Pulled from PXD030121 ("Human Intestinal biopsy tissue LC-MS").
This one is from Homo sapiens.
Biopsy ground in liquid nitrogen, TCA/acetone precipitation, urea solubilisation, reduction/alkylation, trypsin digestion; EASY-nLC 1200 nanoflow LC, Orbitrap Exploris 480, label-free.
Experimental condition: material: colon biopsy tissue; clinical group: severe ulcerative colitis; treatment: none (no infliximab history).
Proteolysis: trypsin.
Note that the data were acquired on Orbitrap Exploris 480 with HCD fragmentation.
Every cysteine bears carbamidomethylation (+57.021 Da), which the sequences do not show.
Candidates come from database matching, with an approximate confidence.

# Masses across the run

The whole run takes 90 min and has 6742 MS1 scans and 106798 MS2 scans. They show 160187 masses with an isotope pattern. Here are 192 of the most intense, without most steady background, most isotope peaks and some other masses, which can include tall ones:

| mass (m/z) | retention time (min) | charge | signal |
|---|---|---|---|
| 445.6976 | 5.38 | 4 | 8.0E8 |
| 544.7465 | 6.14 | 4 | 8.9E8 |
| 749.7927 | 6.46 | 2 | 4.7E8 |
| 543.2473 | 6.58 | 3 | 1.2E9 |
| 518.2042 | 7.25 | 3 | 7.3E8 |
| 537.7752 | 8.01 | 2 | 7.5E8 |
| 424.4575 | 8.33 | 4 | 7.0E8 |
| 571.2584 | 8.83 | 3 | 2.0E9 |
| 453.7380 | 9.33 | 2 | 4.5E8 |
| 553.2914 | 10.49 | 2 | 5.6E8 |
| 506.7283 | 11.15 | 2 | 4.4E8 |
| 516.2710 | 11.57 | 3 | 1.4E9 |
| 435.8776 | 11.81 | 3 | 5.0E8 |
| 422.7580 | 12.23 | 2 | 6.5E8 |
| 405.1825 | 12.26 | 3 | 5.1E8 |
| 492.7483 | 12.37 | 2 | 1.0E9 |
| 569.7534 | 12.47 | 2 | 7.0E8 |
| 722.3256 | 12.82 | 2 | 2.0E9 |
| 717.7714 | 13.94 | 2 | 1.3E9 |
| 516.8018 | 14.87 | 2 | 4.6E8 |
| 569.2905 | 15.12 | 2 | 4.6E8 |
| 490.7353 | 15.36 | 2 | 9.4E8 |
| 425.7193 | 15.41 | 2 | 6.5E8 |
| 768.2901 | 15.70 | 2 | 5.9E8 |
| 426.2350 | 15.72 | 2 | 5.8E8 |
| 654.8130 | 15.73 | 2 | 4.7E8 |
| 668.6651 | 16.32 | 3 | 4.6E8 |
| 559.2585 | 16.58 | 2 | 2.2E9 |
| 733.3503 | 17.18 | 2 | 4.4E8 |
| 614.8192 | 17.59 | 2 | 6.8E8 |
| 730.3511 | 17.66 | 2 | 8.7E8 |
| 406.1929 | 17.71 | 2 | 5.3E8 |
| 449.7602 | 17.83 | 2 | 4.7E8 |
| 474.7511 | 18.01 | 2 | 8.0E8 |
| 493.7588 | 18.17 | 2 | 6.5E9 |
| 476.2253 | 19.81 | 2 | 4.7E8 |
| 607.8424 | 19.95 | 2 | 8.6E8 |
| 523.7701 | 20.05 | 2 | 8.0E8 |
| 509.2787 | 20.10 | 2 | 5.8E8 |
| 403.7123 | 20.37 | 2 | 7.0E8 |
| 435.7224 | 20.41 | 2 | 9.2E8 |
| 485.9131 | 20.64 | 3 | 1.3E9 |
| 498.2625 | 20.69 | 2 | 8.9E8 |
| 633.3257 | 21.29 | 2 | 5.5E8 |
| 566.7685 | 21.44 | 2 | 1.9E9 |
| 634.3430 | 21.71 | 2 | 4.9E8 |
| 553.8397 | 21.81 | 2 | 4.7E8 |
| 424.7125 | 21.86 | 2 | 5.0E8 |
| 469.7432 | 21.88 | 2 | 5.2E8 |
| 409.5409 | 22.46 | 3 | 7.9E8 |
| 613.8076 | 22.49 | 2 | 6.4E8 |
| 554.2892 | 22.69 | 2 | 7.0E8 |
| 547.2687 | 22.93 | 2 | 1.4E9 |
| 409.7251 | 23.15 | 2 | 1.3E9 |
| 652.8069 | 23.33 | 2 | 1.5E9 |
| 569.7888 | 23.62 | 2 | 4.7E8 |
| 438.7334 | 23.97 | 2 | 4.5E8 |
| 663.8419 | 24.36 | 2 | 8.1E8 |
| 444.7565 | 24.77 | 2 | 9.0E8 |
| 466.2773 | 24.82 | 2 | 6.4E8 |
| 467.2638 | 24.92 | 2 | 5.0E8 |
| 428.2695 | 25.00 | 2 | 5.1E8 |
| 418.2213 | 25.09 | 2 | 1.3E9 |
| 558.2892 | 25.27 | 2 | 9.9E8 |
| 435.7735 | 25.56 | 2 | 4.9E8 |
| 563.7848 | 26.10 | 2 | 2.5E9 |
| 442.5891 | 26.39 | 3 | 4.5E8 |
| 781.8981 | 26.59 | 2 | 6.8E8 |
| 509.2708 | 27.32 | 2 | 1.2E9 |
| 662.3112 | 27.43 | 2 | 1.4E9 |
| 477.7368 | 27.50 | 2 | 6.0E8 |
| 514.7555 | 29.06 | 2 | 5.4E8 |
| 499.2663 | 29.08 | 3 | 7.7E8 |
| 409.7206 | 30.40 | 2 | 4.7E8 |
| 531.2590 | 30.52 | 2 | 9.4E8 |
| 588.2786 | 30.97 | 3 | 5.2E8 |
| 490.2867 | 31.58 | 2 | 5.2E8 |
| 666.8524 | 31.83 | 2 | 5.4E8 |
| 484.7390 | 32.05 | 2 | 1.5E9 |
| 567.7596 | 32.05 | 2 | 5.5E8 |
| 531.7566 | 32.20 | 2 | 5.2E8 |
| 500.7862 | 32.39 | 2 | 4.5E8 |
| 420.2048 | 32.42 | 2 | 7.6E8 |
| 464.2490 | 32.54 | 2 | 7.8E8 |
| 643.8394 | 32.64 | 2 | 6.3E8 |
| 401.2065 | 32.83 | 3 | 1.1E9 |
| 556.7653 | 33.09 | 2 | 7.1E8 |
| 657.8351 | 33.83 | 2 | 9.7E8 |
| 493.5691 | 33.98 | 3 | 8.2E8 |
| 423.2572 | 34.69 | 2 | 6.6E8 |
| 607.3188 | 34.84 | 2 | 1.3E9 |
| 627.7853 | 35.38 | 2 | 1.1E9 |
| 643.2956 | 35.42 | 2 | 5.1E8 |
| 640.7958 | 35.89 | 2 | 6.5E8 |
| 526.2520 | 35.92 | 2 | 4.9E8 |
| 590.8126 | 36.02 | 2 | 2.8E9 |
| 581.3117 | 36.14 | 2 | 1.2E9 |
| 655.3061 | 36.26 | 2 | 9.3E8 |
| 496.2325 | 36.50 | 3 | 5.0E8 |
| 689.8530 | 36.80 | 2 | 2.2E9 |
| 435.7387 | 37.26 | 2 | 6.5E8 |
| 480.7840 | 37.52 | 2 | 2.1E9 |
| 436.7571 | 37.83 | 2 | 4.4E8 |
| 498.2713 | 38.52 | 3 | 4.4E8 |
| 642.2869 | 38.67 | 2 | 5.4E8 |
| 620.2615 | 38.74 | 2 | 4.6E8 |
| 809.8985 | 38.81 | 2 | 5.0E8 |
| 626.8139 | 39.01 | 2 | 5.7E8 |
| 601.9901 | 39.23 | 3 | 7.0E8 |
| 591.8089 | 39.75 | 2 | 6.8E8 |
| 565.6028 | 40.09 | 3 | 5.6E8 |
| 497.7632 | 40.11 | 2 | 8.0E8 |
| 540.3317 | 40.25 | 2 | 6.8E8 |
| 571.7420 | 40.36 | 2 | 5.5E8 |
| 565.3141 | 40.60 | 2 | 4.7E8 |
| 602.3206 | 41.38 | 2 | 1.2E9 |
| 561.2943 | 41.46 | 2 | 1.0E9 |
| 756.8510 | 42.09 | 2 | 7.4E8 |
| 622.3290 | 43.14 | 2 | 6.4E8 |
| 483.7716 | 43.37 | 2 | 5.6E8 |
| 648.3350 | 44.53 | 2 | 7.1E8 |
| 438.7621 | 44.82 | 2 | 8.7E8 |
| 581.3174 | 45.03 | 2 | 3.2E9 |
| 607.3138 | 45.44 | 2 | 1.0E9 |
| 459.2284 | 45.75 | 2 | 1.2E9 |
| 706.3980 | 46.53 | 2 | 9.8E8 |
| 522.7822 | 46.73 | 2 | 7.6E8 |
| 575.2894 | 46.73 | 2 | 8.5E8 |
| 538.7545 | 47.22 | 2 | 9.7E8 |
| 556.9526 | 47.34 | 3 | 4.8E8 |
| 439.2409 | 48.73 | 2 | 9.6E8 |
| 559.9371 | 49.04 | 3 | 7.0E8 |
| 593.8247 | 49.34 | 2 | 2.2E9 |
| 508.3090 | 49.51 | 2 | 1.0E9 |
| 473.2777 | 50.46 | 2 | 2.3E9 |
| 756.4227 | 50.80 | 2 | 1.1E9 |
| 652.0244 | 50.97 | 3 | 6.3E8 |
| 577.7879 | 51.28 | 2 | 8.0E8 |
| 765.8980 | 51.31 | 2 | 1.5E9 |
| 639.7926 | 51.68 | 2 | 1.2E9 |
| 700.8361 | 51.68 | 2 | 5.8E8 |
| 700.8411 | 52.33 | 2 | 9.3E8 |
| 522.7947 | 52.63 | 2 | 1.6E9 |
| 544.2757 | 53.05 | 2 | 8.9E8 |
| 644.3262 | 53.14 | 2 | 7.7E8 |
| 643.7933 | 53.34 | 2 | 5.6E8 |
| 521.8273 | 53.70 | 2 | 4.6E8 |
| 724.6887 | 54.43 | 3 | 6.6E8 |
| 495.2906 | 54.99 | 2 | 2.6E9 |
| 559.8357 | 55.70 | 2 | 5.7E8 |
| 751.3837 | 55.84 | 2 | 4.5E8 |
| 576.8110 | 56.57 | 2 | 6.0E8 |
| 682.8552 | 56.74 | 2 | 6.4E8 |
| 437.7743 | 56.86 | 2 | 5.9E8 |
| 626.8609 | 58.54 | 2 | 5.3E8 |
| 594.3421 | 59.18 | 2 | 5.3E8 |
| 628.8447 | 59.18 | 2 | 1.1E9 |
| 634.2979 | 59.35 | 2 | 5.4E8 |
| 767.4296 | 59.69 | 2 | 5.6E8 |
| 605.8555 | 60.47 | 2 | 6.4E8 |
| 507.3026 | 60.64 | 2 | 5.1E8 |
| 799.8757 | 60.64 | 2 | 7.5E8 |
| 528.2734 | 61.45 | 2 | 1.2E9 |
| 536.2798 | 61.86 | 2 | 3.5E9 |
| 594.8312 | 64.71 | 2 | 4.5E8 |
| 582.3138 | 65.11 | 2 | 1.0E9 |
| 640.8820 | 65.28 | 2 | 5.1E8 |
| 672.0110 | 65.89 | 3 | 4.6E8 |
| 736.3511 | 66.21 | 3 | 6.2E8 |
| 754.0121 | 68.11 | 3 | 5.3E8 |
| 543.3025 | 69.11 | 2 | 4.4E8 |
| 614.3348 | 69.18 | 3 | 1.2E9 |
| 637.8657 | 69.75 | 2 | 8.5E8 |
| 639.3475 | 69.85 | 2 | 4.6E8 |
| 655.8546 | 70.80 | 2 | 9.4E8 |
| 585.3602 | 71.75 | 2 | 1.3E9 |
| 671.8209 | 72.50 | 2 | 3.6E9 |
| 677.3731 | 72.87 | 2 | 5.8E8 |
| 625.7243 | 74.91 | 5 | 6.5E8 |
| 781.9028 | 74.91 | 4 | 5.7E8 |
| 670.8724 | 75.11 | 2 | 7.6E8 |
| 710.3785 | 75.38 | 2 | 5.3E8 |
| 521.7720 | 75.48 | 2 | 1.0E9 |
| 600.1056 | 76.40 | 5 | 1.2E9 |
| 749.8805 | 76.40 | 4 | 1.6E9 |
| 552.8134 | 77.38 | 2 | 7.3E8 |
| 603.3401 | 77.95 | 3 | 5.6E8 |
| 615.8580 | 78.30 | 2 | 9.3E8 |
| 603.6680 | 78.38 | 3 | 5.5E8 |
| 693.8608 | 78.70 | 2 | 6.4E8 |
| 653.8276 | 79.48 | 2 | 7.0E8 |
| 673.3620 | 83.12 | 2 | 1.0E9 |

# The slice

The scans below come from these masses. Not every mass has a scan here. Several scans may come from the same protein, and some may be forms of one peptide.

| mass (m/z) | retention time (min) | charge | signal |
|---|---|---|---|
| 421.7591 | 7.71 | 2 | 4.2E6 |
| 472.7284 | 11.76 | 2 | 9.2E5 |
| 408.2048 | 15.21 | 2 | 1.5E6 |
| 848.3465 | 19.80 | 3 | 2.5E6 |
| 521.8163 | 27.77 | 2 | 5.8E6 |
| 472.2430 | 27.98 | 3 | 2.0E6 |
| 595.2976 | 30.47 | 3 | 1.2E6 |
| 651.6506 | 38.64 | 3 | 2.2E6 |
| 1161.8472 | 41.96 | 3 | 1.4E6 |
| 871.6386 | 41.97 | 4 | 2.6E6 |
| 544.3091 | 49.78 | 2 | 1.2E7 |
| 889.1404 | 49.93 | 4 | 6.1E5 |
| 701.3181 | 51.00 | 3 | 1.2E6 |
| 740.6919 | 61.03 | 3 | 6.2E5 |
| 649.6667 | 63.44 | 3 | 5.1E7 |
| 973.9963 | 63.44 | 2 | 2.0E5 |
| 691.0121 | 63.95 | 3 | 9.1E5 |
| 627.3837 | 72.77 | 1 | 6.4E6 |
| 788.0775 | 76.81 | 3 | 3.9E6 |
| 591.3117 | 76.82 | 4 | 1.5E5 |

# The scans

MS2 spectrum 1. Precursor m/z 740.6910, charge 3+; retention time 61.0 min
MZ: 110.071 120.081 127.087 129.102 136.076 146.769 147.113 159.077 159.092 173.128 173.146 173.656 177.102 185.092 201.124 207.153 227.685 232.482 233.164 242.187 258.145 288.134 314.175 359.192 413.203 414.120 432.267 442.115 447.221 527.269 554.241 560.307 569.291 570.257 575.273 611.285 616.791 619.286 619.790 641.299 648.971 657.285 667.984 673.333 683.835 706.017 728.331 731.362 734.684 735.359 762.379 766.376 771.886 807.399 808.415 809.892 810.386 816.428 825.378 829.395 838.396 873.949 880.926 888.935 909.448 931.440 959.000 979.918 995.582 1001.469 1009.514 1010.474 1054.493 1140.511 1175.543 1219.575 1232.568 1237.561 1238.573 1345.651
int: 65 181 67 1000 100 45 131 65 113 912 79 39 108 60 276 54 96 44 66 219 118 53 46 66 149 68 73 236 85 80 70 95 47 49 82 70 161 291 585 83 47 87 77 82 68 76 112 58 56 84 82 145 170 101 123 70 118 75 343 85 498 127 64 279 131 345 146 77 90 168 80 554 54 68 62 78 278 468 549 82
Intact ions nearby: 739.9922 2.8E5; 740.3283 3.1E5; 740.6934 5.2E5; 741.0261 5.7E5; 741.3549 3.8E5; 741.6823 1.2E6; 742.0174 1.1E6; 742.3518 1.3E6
Peak assignments: y1 147.113; y10 1175.543; y11 1232.568; y11++ 616.791; y12 1345.651; y12++ 673.333; y13++ 766.376; y14++ 809.892; y15++ 838.396; y16++ 931.440; y18++ 1010.474; b2 201.124; b3 258.145; b4 359.192; y1-H2O 129.102; y15-H2O++ 829.395; y18-H2O++ 1001.469; b15-H2O++ 810.386; a2 173.128; precursor-H2O+++ 734.684; imm(H) 110.071; imm(F) 120.081; imm(W) 159.092
Leading candidate: SLGTWGSWIGPDHDKFSAMK
Certainty: secure, 99%

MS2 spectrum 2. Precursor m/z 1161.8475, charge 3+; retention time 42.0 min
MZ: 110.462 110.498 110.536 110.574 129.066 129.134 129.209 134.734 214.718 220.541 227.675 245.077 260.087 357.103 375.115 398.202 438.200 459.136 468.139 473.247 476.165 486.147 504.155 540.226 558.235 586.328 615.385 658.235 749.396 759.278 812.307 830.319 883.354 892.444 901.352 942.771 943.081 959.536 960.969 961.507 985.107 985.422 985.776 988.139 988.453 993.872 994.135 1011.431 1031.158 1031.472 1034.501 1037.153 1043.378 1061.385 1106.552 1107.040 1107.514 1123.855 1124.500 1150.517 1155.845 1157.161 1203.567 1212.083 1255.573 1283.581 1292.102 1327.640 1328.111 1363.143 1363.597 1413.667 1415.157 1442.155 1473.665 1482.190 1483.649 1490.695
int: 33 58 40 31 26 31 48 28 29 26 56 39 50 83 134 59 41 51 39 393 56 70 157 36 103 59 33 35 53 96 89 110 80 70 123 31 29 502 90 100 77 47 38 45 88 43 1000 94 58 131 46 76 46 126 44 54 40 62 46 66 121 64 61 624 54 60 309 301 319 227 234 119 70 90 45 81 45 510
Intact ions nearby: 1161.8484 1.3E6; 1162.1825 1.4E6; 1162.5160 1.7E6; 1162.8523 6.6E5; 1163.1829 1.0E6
Peak assignments: y4 473.247; y5 586.328; y6 749.396; y8 959.536; y15++ 892.444; y16++ 960.969; y17++ 1034.501; y19++ 1106.552; y21++ 1212.083; y22++ 1292.102; y23++ 1327.640; y24++ 1363.143; y25++ 1413.667; y26++ 1442.155; y27++ 1490.695; b3 260.087; b4 375.115; b5 504.155; b7 658.235; b8 759.278; b9 830.319; b10 901.352; b11 1061.385; y21-NH3++ 1203.567; y22-NH3++ 1283.581; y27-NH3++ 1482.190; b4-H2O 357.103; b5-H2O 486.147; b9-H2O 812.307; b10-H2O 883.354; b11-H2O 1043.378; a5 476.165; precursor-H2O+++ 1155.845; DE internal 245.077; PGTAA internal 398.202; PGTAAC internal 558.235
Leading candidate: DGSDEPGTAACPNGSFHCTNTGYKPLYIPSNR
Certainty: secure, 99%

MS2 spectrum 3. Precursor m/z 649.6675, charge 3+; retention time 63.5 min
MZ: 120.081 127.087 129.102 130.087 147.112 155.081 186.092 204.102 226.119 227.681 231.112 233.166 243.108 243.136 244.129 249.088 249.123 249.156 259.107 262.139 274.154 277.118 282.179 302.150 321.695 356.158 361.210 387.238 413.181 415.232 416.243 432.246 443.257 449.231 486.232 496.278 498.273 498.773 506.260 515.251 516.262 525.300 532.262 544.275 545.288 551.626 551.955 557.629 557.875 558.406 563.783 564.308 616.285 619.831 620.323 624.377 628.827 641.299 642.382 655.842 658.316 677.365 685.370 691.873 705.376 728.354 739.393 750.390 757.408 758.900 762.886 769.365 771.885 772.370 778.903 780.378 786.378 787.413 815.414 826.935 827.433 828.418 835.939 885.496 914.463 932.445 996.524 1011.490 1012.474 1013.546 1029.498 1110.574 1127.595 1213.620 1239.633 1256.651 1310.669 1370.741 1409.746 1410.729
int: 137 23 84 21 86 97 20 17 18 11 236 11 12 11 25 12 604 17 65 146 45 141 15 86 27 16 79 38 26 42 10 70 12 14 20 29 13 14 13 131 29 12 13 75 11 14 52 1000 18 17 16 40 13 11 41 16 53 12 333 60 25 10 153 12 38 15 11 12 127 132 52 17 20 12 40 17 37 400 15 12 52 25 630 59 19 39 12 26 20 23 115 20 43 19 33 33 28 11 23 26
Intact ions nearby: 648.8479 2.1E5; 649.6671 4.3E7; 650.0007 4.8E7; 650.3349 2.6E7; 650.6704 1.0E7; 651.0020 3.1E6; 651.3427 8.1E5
Peak assignments: y1 147.112; y2 262.139; y3 361.210; y4 432.246; y6 642.382; y6++ 321.695; y7 757.408; y8 885.496; y8++ 443.257; y10 1127.595; y10++ 564.308; y11 1256.651; y11++ 628.827; y12++ 685.370; y13++ 758.900; y14++ 787.413; y15++ 835.939; y15+++ 557.629; b2 277.118; y1-H2O 129.102; y1-NH3 130.087; y2-H2O 244.129; y6-H2O 624.377; y7-H2O 739.393; y9-NH3 996.524; y9-H2O++ 498.273; y9-NH3++ 498.773; y10-NH3 1110.574; y11-NH3 1239.633; y13-NH3++ 750.390; y14-NH3++ 778.903; y15-H2O++ 826.935; y15-NH3++ 827.433; b2-H2O 259.107; b3-H2O 356.158; b4-H2O 413.181; a2 249.123; PG-CO internal 127.087; PG internal 155.081; NQ internal 243.108; PLA internal 282.179; FPG internal 302.150; PGFL internal 415.232; NQKD internal 486.232; PLAVD internal 496.278; PGFLE internal 544.275; PGFLEN internal 658.316; imm(F) 120.081
Leading candidate: EFPGFLENQKDPLAVDK
Certainty: secure, 99%

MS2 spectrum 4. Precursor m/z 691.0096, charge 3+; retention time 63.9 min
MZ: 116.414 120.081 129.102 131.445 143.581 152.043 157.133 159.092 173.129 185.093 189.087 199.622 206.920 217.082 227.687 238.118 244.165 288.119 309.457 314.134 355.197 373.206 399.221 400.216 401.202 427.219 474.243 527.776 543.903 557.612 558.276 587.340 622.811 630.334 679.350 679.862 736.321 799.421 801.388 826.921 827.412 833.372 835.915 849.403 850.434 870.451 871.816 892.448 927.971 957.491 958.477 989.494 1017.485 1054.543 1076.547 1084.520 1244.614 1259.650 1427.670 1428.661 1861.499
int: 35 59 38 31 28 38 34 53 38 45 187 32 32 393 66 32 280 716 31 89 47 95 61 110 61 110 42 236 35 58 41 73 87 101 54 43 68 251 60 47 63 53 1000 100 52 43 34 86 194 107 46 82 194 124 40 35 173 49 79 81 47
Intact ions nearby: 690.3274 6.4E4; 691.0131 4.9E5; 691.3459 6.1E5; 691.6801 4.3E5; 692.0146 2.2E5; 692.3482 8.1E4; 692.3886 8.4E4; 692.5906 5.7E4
Peak assignments: y2 244.165; y3 373.206; y5 587.340; y7 799.421; y7++ 400.216; y8 870.451; y9 957.491; y10 1054.543; y10++ 527.776; y16++ 835.915; y17++ 892.448; y18++ 927.971; b2 217.082; b3 288.119; b4 401.202; b7 736.321; b8 849.403; b10 1017.485; y1-H2O 129.102; y3-H2O 355.197; y8-NH3++ 427.219; y16-H2O++ 826.921; y16-NH3++ 827.412; a2 189.087; a10 989.494; PS internal 185.093
Leading candidate: SEALPTDLPAPSAPDLTEPK with a sodium ion in place of a proton (+21.982 Da); the site is not settled
Certainty: probable, 90%

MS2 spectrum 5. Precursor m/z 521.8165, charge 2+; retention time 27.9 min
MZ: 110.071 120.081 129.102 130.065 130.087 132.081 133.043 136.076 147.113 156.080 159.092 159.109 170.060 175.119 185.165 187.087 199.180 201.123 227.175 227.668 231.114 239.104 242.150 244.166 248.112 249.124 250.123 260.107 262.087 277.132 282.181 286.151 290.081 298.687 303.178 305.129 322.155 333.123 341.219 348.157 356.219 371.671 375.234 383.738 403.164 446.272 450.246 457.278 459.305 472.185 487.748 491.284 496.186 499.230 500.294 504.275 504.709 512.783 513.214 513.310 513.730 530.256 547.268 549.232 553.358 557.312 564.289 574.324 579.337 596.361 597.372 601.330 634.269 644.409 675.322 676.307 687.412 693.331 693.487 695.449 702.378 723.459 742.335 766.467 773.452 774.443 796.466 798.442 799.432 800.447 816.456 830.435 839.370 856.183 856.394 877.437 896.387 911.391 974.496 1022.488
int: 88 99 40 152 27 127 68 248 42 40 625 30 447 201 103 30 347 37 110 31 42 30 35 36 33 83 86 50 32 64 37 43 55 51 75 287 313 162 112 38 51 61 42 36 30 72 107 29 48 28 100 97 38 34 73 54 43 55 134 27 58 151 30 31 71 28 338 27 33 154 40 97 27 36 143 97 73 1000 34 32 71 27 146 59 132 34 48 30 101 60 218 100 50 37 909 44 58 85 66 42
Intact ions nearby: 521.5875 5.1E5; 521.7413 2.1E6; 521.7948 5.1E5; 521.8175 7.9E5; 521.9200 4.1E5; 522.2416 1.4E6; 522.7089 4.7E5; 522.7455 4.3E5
Peak assignments: y1 147.113; y3 375.234; y4 446.272; y5 574.324; y6 687.412; y7 816.456; b2 227.175; b3 356.219; b5 597.372; y1-H2O 129.102; y1-NH3 130.087; y5-NH3 557.312; y7-H2O 798.442; y7-NH3 799.432; a2 199.180; precursor-NH3++ 513.310
Leading candidate: LIELQAGK(carb)K
Certainty: uncertain, 40%

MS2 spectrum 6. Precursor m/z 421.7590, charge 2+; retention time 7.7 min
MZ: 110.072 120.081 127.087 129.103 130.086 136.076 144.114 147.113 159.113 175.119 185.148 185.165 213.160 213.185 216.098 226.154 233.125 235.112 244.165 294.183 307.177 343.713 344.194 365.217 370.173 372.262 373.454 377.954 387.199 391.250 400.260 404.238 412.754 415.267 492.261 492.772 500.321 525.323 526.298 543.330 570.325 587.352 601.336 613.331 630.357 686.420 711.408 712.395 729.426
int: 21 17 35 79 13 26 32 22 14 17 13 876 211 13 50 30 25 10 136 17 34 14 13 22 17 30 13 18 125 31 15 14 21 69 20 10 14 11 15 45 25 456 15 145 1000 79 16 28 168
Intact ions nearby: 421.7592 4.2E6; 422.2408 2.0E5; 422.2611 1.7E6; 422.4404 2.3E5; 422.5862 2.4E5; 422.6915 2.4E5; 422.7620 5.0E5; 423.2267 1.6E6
Peak assignments: y1 147.113; y2 244.165; y3 415.267; y4 543.330; y5 630.357; y6 729.426; y6++ 365.217; b2 213.160; y1-H2O 129.103; y1-NH3 130.086; y2-H2O 226.154; y4-NH3 526.298; y5-NH3 613.331; y6-NH3 712.395; a2 185.165; precursor-H2O++ 412.754; SQ internal 216.098; SQK(carb) internal 387.199
Leading candidate: LVSQK(carb)PK
Certainty: probable, 90%

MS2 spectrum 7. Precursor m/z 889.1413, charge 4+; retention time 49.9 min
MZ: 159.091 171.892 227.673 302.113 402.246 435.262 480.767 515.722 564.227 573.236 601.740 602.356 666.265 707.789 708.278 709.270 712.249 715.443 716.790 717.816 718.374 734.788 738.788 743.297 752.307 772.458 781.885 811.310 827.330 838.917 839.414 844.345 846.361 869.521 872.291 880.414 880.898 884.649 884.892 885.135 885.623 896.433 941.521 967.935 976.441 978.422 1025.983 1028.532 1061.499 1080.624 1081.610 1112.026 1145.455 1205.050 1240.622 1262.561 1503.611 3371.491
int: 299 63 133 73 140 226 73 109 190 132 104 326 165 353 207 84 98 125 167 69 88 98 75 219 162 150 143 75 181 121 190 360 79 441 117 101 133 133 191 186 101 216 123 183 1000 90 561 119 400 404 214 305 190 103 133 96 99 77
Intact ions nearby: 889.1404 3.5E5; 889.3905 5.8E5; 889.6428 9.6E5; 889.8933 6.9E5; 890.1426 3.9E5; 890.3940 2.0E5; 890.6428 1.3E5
Peak assignments: y4 402.246; y6 602.356; y7 715.443; y8 772.458; y9 869.521; y9++ 435.262; y11 1080.624; y12 1240.622; y16++ 781.885; y17++ 838.917; y18++ 896.433; y19++ 976.441; y20++ 1025.983; y21++ 1061.499; y22++ 1112.026; y24++ 1205.050; y25++ 1262.561; b7 844.345; b8++ 515.722; b9 1145.455; b9++ 573.236; b10++ 601.740; b11++ 666.265; b12++ 716.790; b13 1503.611; b13++ 752.307; y19-NH3++ 967.935; b7-NH3 827.330; b9-H2O++ 564.227; b12-H2O++ 707.789; b12-NH3++ 708.278; b13-H2O++ 743.297; precursor-H2O++++ 884.649; precursor-NH3++++ 884.892; WD internal 302.113; imm(W) 159.091; y17++ 13C 839.414; precursor-NH3++++ 13C 885.135
Leading candidate: QCRPNGMWDGETAVCDNGAGHCPNPGISLGAVR
Certainty: secure, 99%

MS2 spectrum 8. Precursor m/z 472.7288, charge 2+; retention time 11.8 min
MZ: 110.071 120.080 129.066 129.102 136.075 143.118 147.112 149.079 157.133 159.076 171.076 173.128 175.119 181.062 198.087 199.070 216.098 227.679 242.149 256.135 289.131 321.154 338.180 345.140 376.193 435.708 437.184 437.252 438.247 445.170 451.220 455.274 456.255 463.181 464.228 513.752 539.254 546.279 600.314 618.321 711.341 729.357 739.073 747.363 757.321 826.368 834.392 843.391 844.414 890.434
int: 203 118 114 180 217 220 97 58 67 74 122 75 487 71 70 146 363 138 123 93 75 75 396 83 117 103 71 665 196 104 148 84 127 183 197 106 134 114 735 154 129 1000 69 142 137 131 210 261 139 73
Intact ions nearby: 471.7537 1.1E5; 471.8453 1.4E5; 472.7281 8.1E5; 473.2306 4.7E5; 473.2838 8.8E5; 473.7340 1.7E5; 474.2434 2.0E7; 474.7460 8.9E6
Peak assignments: y1 175.119; y2 338.180; y3 437.252; y4 600.314; y5 729.357; y6 843.391; b2 216.098; b3 345.140; y2-NH3 321.154; y5-H2O 711.341; y6-NH3 826.368; b2-H2O 198.087; b2-NH3 199.070; imm(Y) 136.075
Leading candidate: TNEYVYR
Certainty: secure, 99%

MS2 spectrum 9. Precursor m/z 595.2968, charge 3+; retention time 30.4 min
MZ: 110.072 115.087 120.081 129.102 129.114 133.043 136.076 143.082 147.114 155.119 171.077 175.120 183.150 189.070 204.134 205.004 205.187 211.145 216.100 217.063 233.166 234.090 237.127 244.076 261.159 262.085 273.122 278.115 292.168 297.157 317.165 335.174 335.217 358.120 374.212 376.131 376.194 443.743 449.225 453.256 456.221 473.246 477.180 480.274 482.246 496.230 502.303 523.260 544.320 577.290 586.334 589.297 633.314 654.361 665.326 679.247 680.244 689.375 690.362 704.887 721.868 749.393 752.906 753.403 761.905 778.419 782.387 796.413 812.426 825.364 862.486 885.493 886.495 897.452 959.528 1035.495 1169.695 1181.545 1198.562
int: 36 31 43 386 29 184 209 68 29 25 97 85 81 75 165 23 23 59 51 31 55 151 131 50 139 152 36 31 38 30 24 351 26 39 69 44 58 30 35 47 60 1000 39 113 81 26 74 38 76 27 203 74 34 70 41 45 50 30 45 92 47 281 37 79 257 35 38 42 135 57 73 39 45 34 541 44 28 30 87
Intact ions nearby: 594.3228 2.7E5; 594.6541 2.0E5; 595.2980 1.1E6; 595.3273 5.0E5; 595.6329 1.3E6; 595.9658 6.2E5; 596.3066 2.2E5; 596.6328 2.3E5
Compared with scan 2, the neutral mass is about 1699.65 Da lighter. Shared peaks include scan 2's y4, y5, y6 and y8.
Peak assignments: y1 175.120; y3 376.194; y4 473.246; y4++ 237.127; y5 586.334; y6 749.393; y7 862.486; y8 959.528; y8++ 480.274; y9++ 544.320; y11++ 654.361; y12++ 704.887; y13++ 761.905; y14++ 812.426; b2 262.085; b3 376.131; b4 477.180; b7 825.364; b9 1035.495; b10 1198.562; y4-NH3 456.221; y13-H2O++ 752.906; y13-NH3++ 753.403; b2-H2O 244.076; b3-H2O 358.120; b6-H2O 679.247; b6-NH3 680.244; b10-NH3 1181.545; a1 133.043; a2 234.090; precursor-H2O+++ 589.297; PL-CO internal 183.150; PL internal 211.145; TN internal 216.100; NTG internal 273.122; YK internal 292.168; PLY internal 374.212; YKPL internal 502.303; imm(R) 129.114; imm(Y) 136.076
Leading candidate: CTNTGYKPLYIPSNR
Certainty: secure, 99%

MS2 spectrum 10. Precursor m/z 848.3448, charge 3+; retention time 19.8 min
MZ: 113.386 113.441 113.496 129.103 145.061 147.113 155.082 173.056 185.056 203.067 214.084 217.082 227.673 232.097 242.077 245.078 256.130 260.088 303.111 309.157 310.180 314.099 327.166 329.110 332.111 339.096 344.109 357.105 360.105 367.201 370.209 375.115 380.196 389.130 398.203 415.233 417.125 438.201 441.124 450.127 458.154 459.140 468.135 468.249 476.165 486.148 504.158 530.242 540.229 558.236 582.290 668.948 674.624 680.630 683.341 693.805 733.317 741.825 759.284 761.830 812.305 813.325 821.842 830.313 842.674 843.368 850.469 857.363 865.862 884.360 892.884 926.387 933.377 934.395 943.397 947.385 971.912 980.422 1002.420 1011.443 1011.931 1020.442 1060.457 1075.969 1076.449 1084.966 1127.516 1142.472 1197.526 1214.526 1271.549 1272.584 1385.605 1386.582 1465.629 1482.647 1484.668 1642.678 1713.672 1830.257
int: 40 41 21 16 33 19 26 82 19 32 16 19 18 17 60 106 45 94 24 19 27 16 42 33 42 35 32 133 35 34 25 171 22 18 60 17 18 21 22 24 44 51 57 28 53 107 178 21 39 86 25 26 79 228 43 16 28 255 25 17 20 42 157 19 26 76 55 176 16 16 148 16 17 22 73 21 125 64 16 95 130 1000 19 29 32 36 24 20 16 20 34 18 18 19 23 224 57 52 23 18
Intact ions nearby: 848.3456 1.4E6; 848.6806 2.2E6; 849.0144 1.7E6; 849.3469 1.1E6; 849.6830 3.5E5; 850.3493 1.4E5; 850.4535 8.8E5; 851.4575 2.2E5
Compared with scan 2, the neutral mass is about 940.51 Da lighter. Shared peaks include that scan's b3, b4, b5, b8 and b9. Shifted by that mass, divided by the ion's charge: scan 2's y21++ to 741.825 (y13++ here), y22++ to 821.842 (y14++ here), y24++ to 892.884 (y16++ here), y25++ to 943.397 (y17++ here), y26++ to 971.912 (y18++ here).
Peak assignments: y1 147.113; y2 310.180; y3 367.201; y4 468.249; y5 582.290; y6 683.341; y7 843.368; y8 980.422; y9 1127.516; y10 1214.526; y11 1271.549; y12 1385.605; y13 1482.647; y13++ 741.825; y14 1642.678; y14++ 821.842; y15++ 857.363; y16++ 892.884; y17++ 943.397; y18++ 971.912; y19++ 1020.442; y20++ 1084.966; y21++ 1142.472; b2 173.056; b3 260.088; b4 375.115; b5 504.158; b8 759.284; b9 830.313; y1-H2O 129.103; y13-NH3 1465.629; y13-NH3++ 733.317; y14-NH3++ 813.325; y16-NH3++ 884.360; y17-H2O++ 934.395; y19-H2O++ 1011.443; y19-NH3++ 1011.931; y20-H2O++ 1075.969; y20-NH3++ 1076.449; b3-H2O 242.077; b4-H2O 357.105; b5-H2O 486.148; b9-H2O 812.305; a2 145.061; a3 232.097; a5 476.165; precursor-NH3+++ 842.674; PG internal 155.082; SD-H2O internal 185.056; SD internal 203.067; DE-CO internal 217.082; DE internal 245.078; PGT internal 256.130; AAC internal 303.111; SDE-H2O internal 314.099; PGTA internal 327.166; SDE internal 332.111; GSDE internal 389.130; PGTAA internal 398.203; PGTAAC internal 558.236
Leading candidate: DGSDEPGTAACPNGSFHCTNTGYK
Certainty: secure, 99%

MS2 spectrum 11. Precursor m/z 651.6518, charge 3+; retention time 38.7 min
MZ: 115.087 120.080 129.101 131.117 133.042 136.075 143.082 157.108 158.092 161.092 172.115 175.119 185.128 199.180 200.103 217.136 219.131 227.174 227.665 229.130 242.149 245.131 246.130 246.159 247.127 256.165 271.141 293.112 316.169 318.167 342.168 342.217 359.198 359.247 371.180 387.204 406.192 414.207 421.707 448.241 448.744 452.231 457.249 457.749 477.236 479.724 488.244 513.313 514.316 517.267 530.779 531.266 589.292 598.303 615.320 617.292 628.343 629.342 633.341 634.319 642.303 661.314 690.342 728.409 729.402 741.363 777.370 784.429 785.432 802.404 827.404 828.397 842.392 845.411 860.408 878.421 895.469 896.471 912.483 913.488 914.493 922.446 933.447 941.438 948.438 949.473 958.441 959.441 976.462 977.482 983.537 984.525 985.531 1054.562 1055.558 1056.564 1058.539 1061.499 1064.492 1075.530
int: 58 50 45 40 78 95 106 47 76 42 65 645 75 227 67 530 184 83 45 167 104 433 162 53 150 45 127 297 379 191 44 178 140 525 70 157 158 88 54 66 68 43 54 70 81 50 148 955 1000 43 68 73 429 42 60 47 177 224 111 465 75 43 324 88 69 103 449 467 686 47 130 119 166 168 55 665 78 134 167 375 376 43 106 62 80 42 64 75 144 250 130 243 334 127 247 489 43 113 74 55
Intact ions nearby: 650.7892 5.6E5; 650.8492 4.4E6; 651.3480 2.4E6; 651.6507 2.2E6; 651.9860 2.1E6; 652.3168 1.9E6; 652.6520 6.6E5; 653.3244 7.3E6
Peak assignments: y1 175.119; y3 359.198; y4 488.244; y5 589.292; y6 690.342; y7 777.370; y8 878.421; y9 977.482; b2 227.174; b3 387.204; b5 615.320; b7 845.411; b8 976.462; b9 1075.530; y1-H2O 157.108; y1-NH3 158.092; y8-H2O 860.408; b5-NH3 598.303; b7-H2O 827.404; b7-NH3 828.397; b7-H2O++ 414.207; b8-H2O 958.441; b8-NH3 959.441; b8-H2O++ 479.724; a2 199.180; imm(C(cam)) 133.042
Leading candidate: LLCGK(carb)ETMVTSTTEPSR
Certainty: probable, 85%

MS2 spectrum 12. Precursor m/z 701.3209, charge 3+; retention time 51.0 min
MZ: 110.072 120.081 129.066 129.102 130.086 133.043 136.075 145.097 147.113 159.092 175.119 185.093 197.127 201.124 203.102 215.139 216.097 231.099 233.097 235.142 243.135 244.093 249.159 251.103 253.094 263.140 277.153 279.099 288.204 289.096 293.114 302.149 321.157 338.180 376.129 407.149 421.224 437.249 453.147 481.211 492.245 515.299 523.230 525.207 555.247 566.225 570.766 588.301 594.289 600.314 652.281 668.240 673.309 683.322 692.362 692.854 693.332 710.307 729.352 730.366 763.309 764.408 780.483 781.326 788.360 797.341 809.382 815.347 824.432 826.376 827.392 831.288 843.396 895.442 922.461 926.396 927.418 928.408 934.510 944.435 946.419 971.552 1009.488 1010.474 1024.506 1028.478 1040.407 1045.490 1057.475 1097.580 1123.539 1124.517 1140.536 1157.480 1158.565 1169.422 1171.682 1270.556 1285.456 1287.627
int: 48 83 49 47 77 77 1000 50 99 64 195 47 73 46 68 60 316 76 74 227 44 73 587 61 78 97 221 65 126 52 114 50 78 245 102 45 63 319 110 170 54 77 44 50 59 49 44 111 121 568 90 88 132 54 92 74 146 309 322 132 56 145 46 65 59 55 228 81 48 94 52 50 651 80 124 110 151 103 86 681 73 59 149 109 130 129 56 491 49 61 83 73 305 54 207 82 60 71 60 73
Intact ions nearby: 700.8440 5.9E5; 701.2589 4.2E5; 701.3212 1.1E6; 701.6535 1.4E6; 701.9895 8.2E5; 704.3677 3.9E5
Relative to scan 8, this peptide measures about 1157.50 Da heavier. The peaks in common include that scan's y1, y2, y3, y4, y5 and y6.
Peak assignments: y1 175.119; y2 338.180; y3 437.249; y4 600.314; y5 729.352; y6 843.396; y7 944.435; y8 1045.490; y9 1158.565; y10 1287.627; b2 277.153; b4 492.245; b5 652.281; b6 815.347; b8 1057.475; y2-NH3 321.157; y6-NH3 826.376; y7-NH3 927.418; y8-NH3 1028.478; b6-H2O 797.341; a2 249.159; TT-H2O internal 185.093; LT-H2O internal 197.127; TT internal 203.102; LT internal 215.139; SQ internal 216.097; YV-CO internal 235.142; EL internal 243.135; NE internal 244.093; YS internal 251.103; YV internal 263.140; QC internal 289.096; YE internal 293.114; SQC internal 376.129; EYVY internal 555.247; CYEL internal 566.225; imm(C(cam)) 133.043; imm(Y) 136.075
Leading candidate: LYSQCYELTTNEYVYR
Certainty: secure, 99%

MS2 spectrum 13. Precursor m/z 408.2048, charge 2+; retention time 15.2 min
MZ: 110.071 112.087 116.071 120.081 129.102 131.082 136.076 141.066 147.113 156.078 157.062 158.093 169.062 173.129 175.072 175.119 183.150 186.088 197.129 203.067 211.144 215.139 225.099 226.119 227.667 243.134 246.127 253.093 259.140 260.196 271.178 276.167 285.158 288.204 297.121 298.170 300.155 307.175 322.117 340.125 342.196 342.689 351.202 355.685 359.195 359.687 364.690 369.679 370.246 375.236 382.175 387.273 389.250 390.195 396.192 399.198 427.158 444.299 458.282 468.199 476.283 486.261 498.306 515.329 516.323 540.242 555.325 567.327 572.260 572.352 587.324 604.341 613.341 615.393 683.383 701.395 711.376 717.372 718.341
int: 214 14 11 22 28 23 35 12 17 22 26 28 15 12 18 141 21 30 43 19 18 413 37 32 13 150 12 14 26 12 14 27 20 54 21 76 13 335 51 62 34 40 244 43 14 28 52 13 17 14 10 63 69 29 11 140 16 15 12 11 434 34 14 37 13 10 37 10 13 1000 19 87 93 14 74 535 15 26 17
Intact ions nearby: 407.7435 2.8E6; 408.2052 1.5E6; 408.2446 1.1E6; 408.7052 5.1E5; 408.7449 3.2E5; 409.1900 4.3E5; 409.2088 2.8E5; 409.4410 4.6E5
Peak assignments: y1 175.119; y2 276.167; y4 476.283; y5 613.341; y5++ 307.175; y6++ 364.690; b2 203.067; b3 340.125; b5 540.242; y1-NH3 158.093; y2-NH3 259.140; y5-H2O++ 298.170; y6-H2O++ 355.685; b3-H2O 322.117; a2 175.072; precursor-H2O++ 399.198; imm(H) 110.071; imm(R-NH3) 112.087
Leading candidate: SDHISTR
Certainty: favoured, 75%
Could also be: SDHSITR (outside chance, 15%)
The order of two neighbouring residues is in doubt.

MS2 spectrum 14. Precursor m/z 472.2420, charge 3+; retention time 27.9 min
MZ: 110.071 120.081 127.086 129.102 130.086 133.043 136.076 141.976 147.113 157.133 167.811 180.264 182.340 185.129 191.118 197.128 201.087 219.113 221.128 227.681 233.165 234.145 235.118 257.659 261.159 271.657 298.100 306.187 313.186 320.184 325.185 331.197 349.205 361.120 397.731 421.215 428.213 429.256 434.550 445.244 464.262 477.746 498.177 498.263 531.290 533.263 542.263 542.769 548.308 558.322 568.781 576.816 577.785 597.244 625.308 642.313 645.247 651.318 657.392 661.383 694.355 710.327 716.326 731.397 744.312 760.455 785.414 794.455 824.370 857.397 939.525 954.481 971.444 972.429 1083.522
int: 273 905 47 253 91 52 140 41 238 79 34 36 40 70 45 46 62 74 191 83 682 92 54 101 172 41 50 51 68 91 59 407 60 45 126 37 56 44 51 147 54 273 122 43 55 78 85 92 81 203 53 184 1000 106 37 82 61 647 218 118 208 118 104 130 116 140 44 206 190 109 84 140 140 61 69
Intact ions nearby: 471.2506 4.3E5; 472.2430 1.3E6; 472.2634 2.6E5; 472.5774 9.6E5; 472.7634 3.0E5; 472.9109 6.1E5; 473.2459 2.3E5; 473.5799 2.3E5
Peak assignments: y1 147.113; y2 234.145; y3 331.197; y4 445.244; y5 558.322; y6 657.392; y7 794.455; y7++ 397.731; y8 954.481; y8++ 477.746; y9 1083.522; y9++ 542.263; y10++ 577.785; y11++ 651.318; y11+++ 434.550; b2 261.159; b7 857.397; b9++ 542.769; y1-H2O 129.102; y1-NH3 130.086; y3-H2O 313.186; y4-NH3 428.213; y9-H2O++ 533.263; y10-H2O++ 568.781; y11-H2O++ 642.313; a2 233.165; FA-CO internal 191.118; AE internal 201.087; FA internal 219.113; INP internal 325.185; AEC internal 361.120; HVIN internal 464.262; AECH internal 498.177; imm(H) 110.071; imm(F) 120.081; imm(C(cam)) 133.043
Leading candidate: LFAECHVINPSK
Certainty: secure, 99%

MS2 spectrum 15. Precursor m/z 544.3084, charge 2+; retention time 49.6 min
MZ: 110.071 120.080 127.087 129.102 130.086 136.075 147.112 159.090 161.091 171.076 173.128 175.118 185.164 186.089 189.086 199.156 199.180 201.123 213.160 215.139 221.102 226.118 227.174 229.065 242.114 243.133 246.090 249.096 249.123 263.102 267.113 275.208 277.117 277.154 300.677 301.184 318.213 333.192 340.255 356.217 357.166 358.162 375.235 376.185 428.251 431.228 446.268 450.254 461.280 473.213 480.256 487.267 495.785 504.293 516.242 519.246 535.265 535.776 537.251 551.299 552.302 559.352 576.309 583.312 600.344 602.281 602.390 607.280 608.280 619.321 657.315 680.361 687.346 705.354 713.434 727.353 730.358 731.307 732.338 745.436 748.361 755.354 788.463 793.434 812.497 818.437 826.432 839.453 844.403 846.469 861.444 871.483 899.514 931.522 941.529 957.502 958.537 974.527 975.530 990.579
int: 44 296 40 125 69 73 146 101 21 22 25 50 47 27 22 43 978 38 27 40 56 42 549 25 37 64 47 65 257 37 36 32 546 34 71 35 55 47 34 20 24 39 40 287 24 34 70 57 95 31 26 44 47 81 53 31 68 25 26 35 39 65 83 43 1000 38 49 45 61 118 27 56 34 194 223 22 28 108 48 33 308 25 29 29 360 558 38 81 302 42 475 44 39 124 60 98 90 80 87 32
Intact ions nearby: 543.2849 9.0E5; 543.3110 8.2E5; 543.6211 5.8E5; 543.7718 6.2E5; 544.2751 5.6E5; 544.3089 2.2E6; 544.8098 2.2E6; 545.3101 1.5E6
Peak assignments: y1 147.112; y2 318.213; y3 504.293; y4 619.321; y5 748.361; y6 861.444; y6++ 431.228; y7 974.527; b2 227.174; b3 340.255; y1-H2O 129.102; y1-NH3 130.086; y2-NH3 301.184; y3-NH3 487.267; y5-H2O 730.358; y7-NH3 957.502; a2 199.180; LIE internal 356.217; IED internal 358.162; DWK(carb) internal 473.213; imm(W) 159.090; y7 13C 975.530
Leading candidate: ILIEDWK(carb)K
Certainty: probable, 90%

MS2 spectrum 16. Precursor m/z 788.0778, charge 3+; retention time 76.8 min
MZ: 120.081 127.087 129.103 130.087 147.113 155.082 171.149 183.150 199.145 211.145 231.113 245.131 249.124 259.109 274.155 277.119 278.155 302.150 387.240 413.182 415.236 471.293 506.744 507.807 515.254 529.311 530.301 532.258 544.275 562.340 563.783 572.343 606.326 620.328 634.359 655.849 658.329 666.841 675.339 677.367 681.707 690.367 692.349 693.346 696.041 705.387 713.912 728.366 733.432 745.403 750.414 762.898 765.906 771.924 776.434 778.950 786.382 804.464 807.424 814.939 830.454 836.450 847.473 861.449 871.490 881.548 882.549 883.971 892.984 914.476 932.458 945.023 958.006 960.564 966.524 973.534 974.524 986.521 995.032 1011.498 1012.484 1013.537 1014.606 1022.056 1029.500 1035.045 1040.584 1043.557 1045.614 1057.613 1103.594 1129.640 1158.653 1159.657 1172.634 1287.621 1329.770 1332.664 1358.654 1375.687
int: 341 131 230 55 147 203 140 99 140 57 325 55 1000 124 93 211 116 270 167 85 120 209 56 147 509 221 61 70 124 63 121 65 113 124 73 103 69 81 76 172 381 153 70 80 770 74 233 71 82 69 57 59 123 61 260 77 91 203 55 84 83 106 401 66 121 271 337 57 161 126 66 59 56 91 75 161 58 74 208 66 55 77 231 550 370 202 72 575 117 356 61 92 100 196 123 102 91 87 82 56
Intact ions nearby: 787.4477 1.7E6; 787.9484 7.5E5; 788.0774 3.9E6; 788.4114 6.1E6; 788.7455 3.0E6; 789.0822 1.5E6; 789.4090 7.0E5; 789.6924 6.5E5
Compared with scan 3, the neutral mass is about 415.23 Da heavier. Shared peaks include that scan's b2 and y1. Shifted by that mass, divided by the ion's charge: scan 3's y2 to 677.367 (y5 here), y3 to 776.434 (y6 here), y4 to 847.473 (y7 here), y6 to 1057.613 (y9 here), y6++ to 529.311 (y9++ here).
Peak assignments: y1 147.113; y2 278.155; y4 562.340; y5 677.367; y6 776.434; y7 847.473; y8 960.564; y9 1057.613; y9++ 529.311; y10 1172.634; y13++ 771.924; y14++ 836.450; y15++ 892.984; y16++ 966.524; y17++ 995.032; y18++ 1043.557; y18+++ 696.041; b2 277.119; y1-H2O 129.103; y1-NH3 130.087; y7-NH3 830.454; y7-H2O++ 415.236; y9-NH3 1040.584; y15-H2O++ 883.971; y16-NH3++ 958.006; y17-NH3++ 986.521; y18-NH3++ 1035.045; b2-H2O 259.109; b4-H2O 413.182; b11-H2O 1287.621; a2 249.124; FPG internal 302.150; PGFLE internal 544.275; imm(F) 120.081
Leading candidate: EFPGFLENQKDPLAVDK(carb)IMK
Certainty: probable, 90%

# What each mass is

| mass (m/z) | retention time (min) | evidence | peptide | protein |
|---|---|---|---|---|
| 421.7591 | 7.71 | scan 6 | LVSQK(carb)PK | PRKCSH |
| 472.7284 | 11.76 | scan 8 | TNEYVYR | PRKCSH |
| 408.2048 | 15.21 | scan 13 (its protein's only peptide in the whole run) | SDHISTR (uncertain) | LRP1B (or a close relative), if the peptide is right (rests on one peptide) |
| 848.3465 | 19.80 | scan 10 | DGSDEPGTAACPNGSFHCTNTGYK | PRKCSH |
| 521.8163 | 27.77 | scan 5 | LIELQAGK(carb)K (only a guess) | PRKCSH, if the peptide is right |
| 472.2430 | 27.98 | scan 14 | LFAECHVINPSK | ARIH1 |
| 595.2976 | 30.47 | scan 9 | CTNTGYKPLYIPSNR | PRKCSH |
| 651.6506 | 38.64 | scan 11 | LLCGK(carb)ETMVTSTTEPSR | PRKCSH |
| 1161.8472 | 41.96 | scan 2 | DGSDEPGTAACPNGSFHCTNTGYKPLYIPSNR | PRKCSH |
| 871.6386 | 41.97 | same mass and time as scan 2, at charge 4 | DGSDEPGTAACPNGSFHCTNTGYKPLYIPSNR | PRKCSH |
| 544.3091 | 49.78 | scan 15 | ILIEDWK(carb)K | PRKCSH |
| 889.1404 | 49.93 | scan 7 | QCRPNGMWDGETAVCDNGAGHCPNPGISLGAVR | C2 |
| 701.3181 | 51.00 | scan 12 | LYSQCYELTTNEYVYR | PRKCSH |
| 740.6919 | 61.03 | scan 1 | SLGTWGSWIGPDHDKFSAMK | PRKCSH |
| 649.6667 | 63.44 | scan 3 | EFPGFLENQKDPLAVDK | S100A10 |
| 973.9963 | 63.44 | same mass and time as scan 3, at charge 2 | EFPGFLENQKDPLAVDK | S100A10 |
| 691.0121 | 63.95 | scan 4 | SEALPTDLPAPSAPDLTEPK + a sodium ion in place of a proton (+21.982 Da) (site open) | PRKCSH |
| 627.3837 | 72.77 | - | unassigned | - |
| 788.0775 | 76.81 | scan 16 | EFPGFLENQKDPLAVDK(carb)IMK | S100A10 |
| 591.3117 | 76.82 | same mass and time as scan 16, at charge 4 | EFPGFLENQKDPLAVDK(carb)IMK | S100A10 |

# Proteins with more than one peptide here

- Scans 1, 2, 4, 6, 8, 9, 10, 11, 12 and 15: 10 peptides of Glucosidase 2 subunit beta (PRKCSH, P14314). These scans cover residues 60-91, 143-150, 282-301, 411-426, 432-438, 445-464 and 483-499 of its 528 residues. Scan 5 may belong here too.
- Scans 3 and 16: 2 peptides of Protein S100-A10 (S100A10, P60903). These scans cover residues 38-57 of its 97 residues.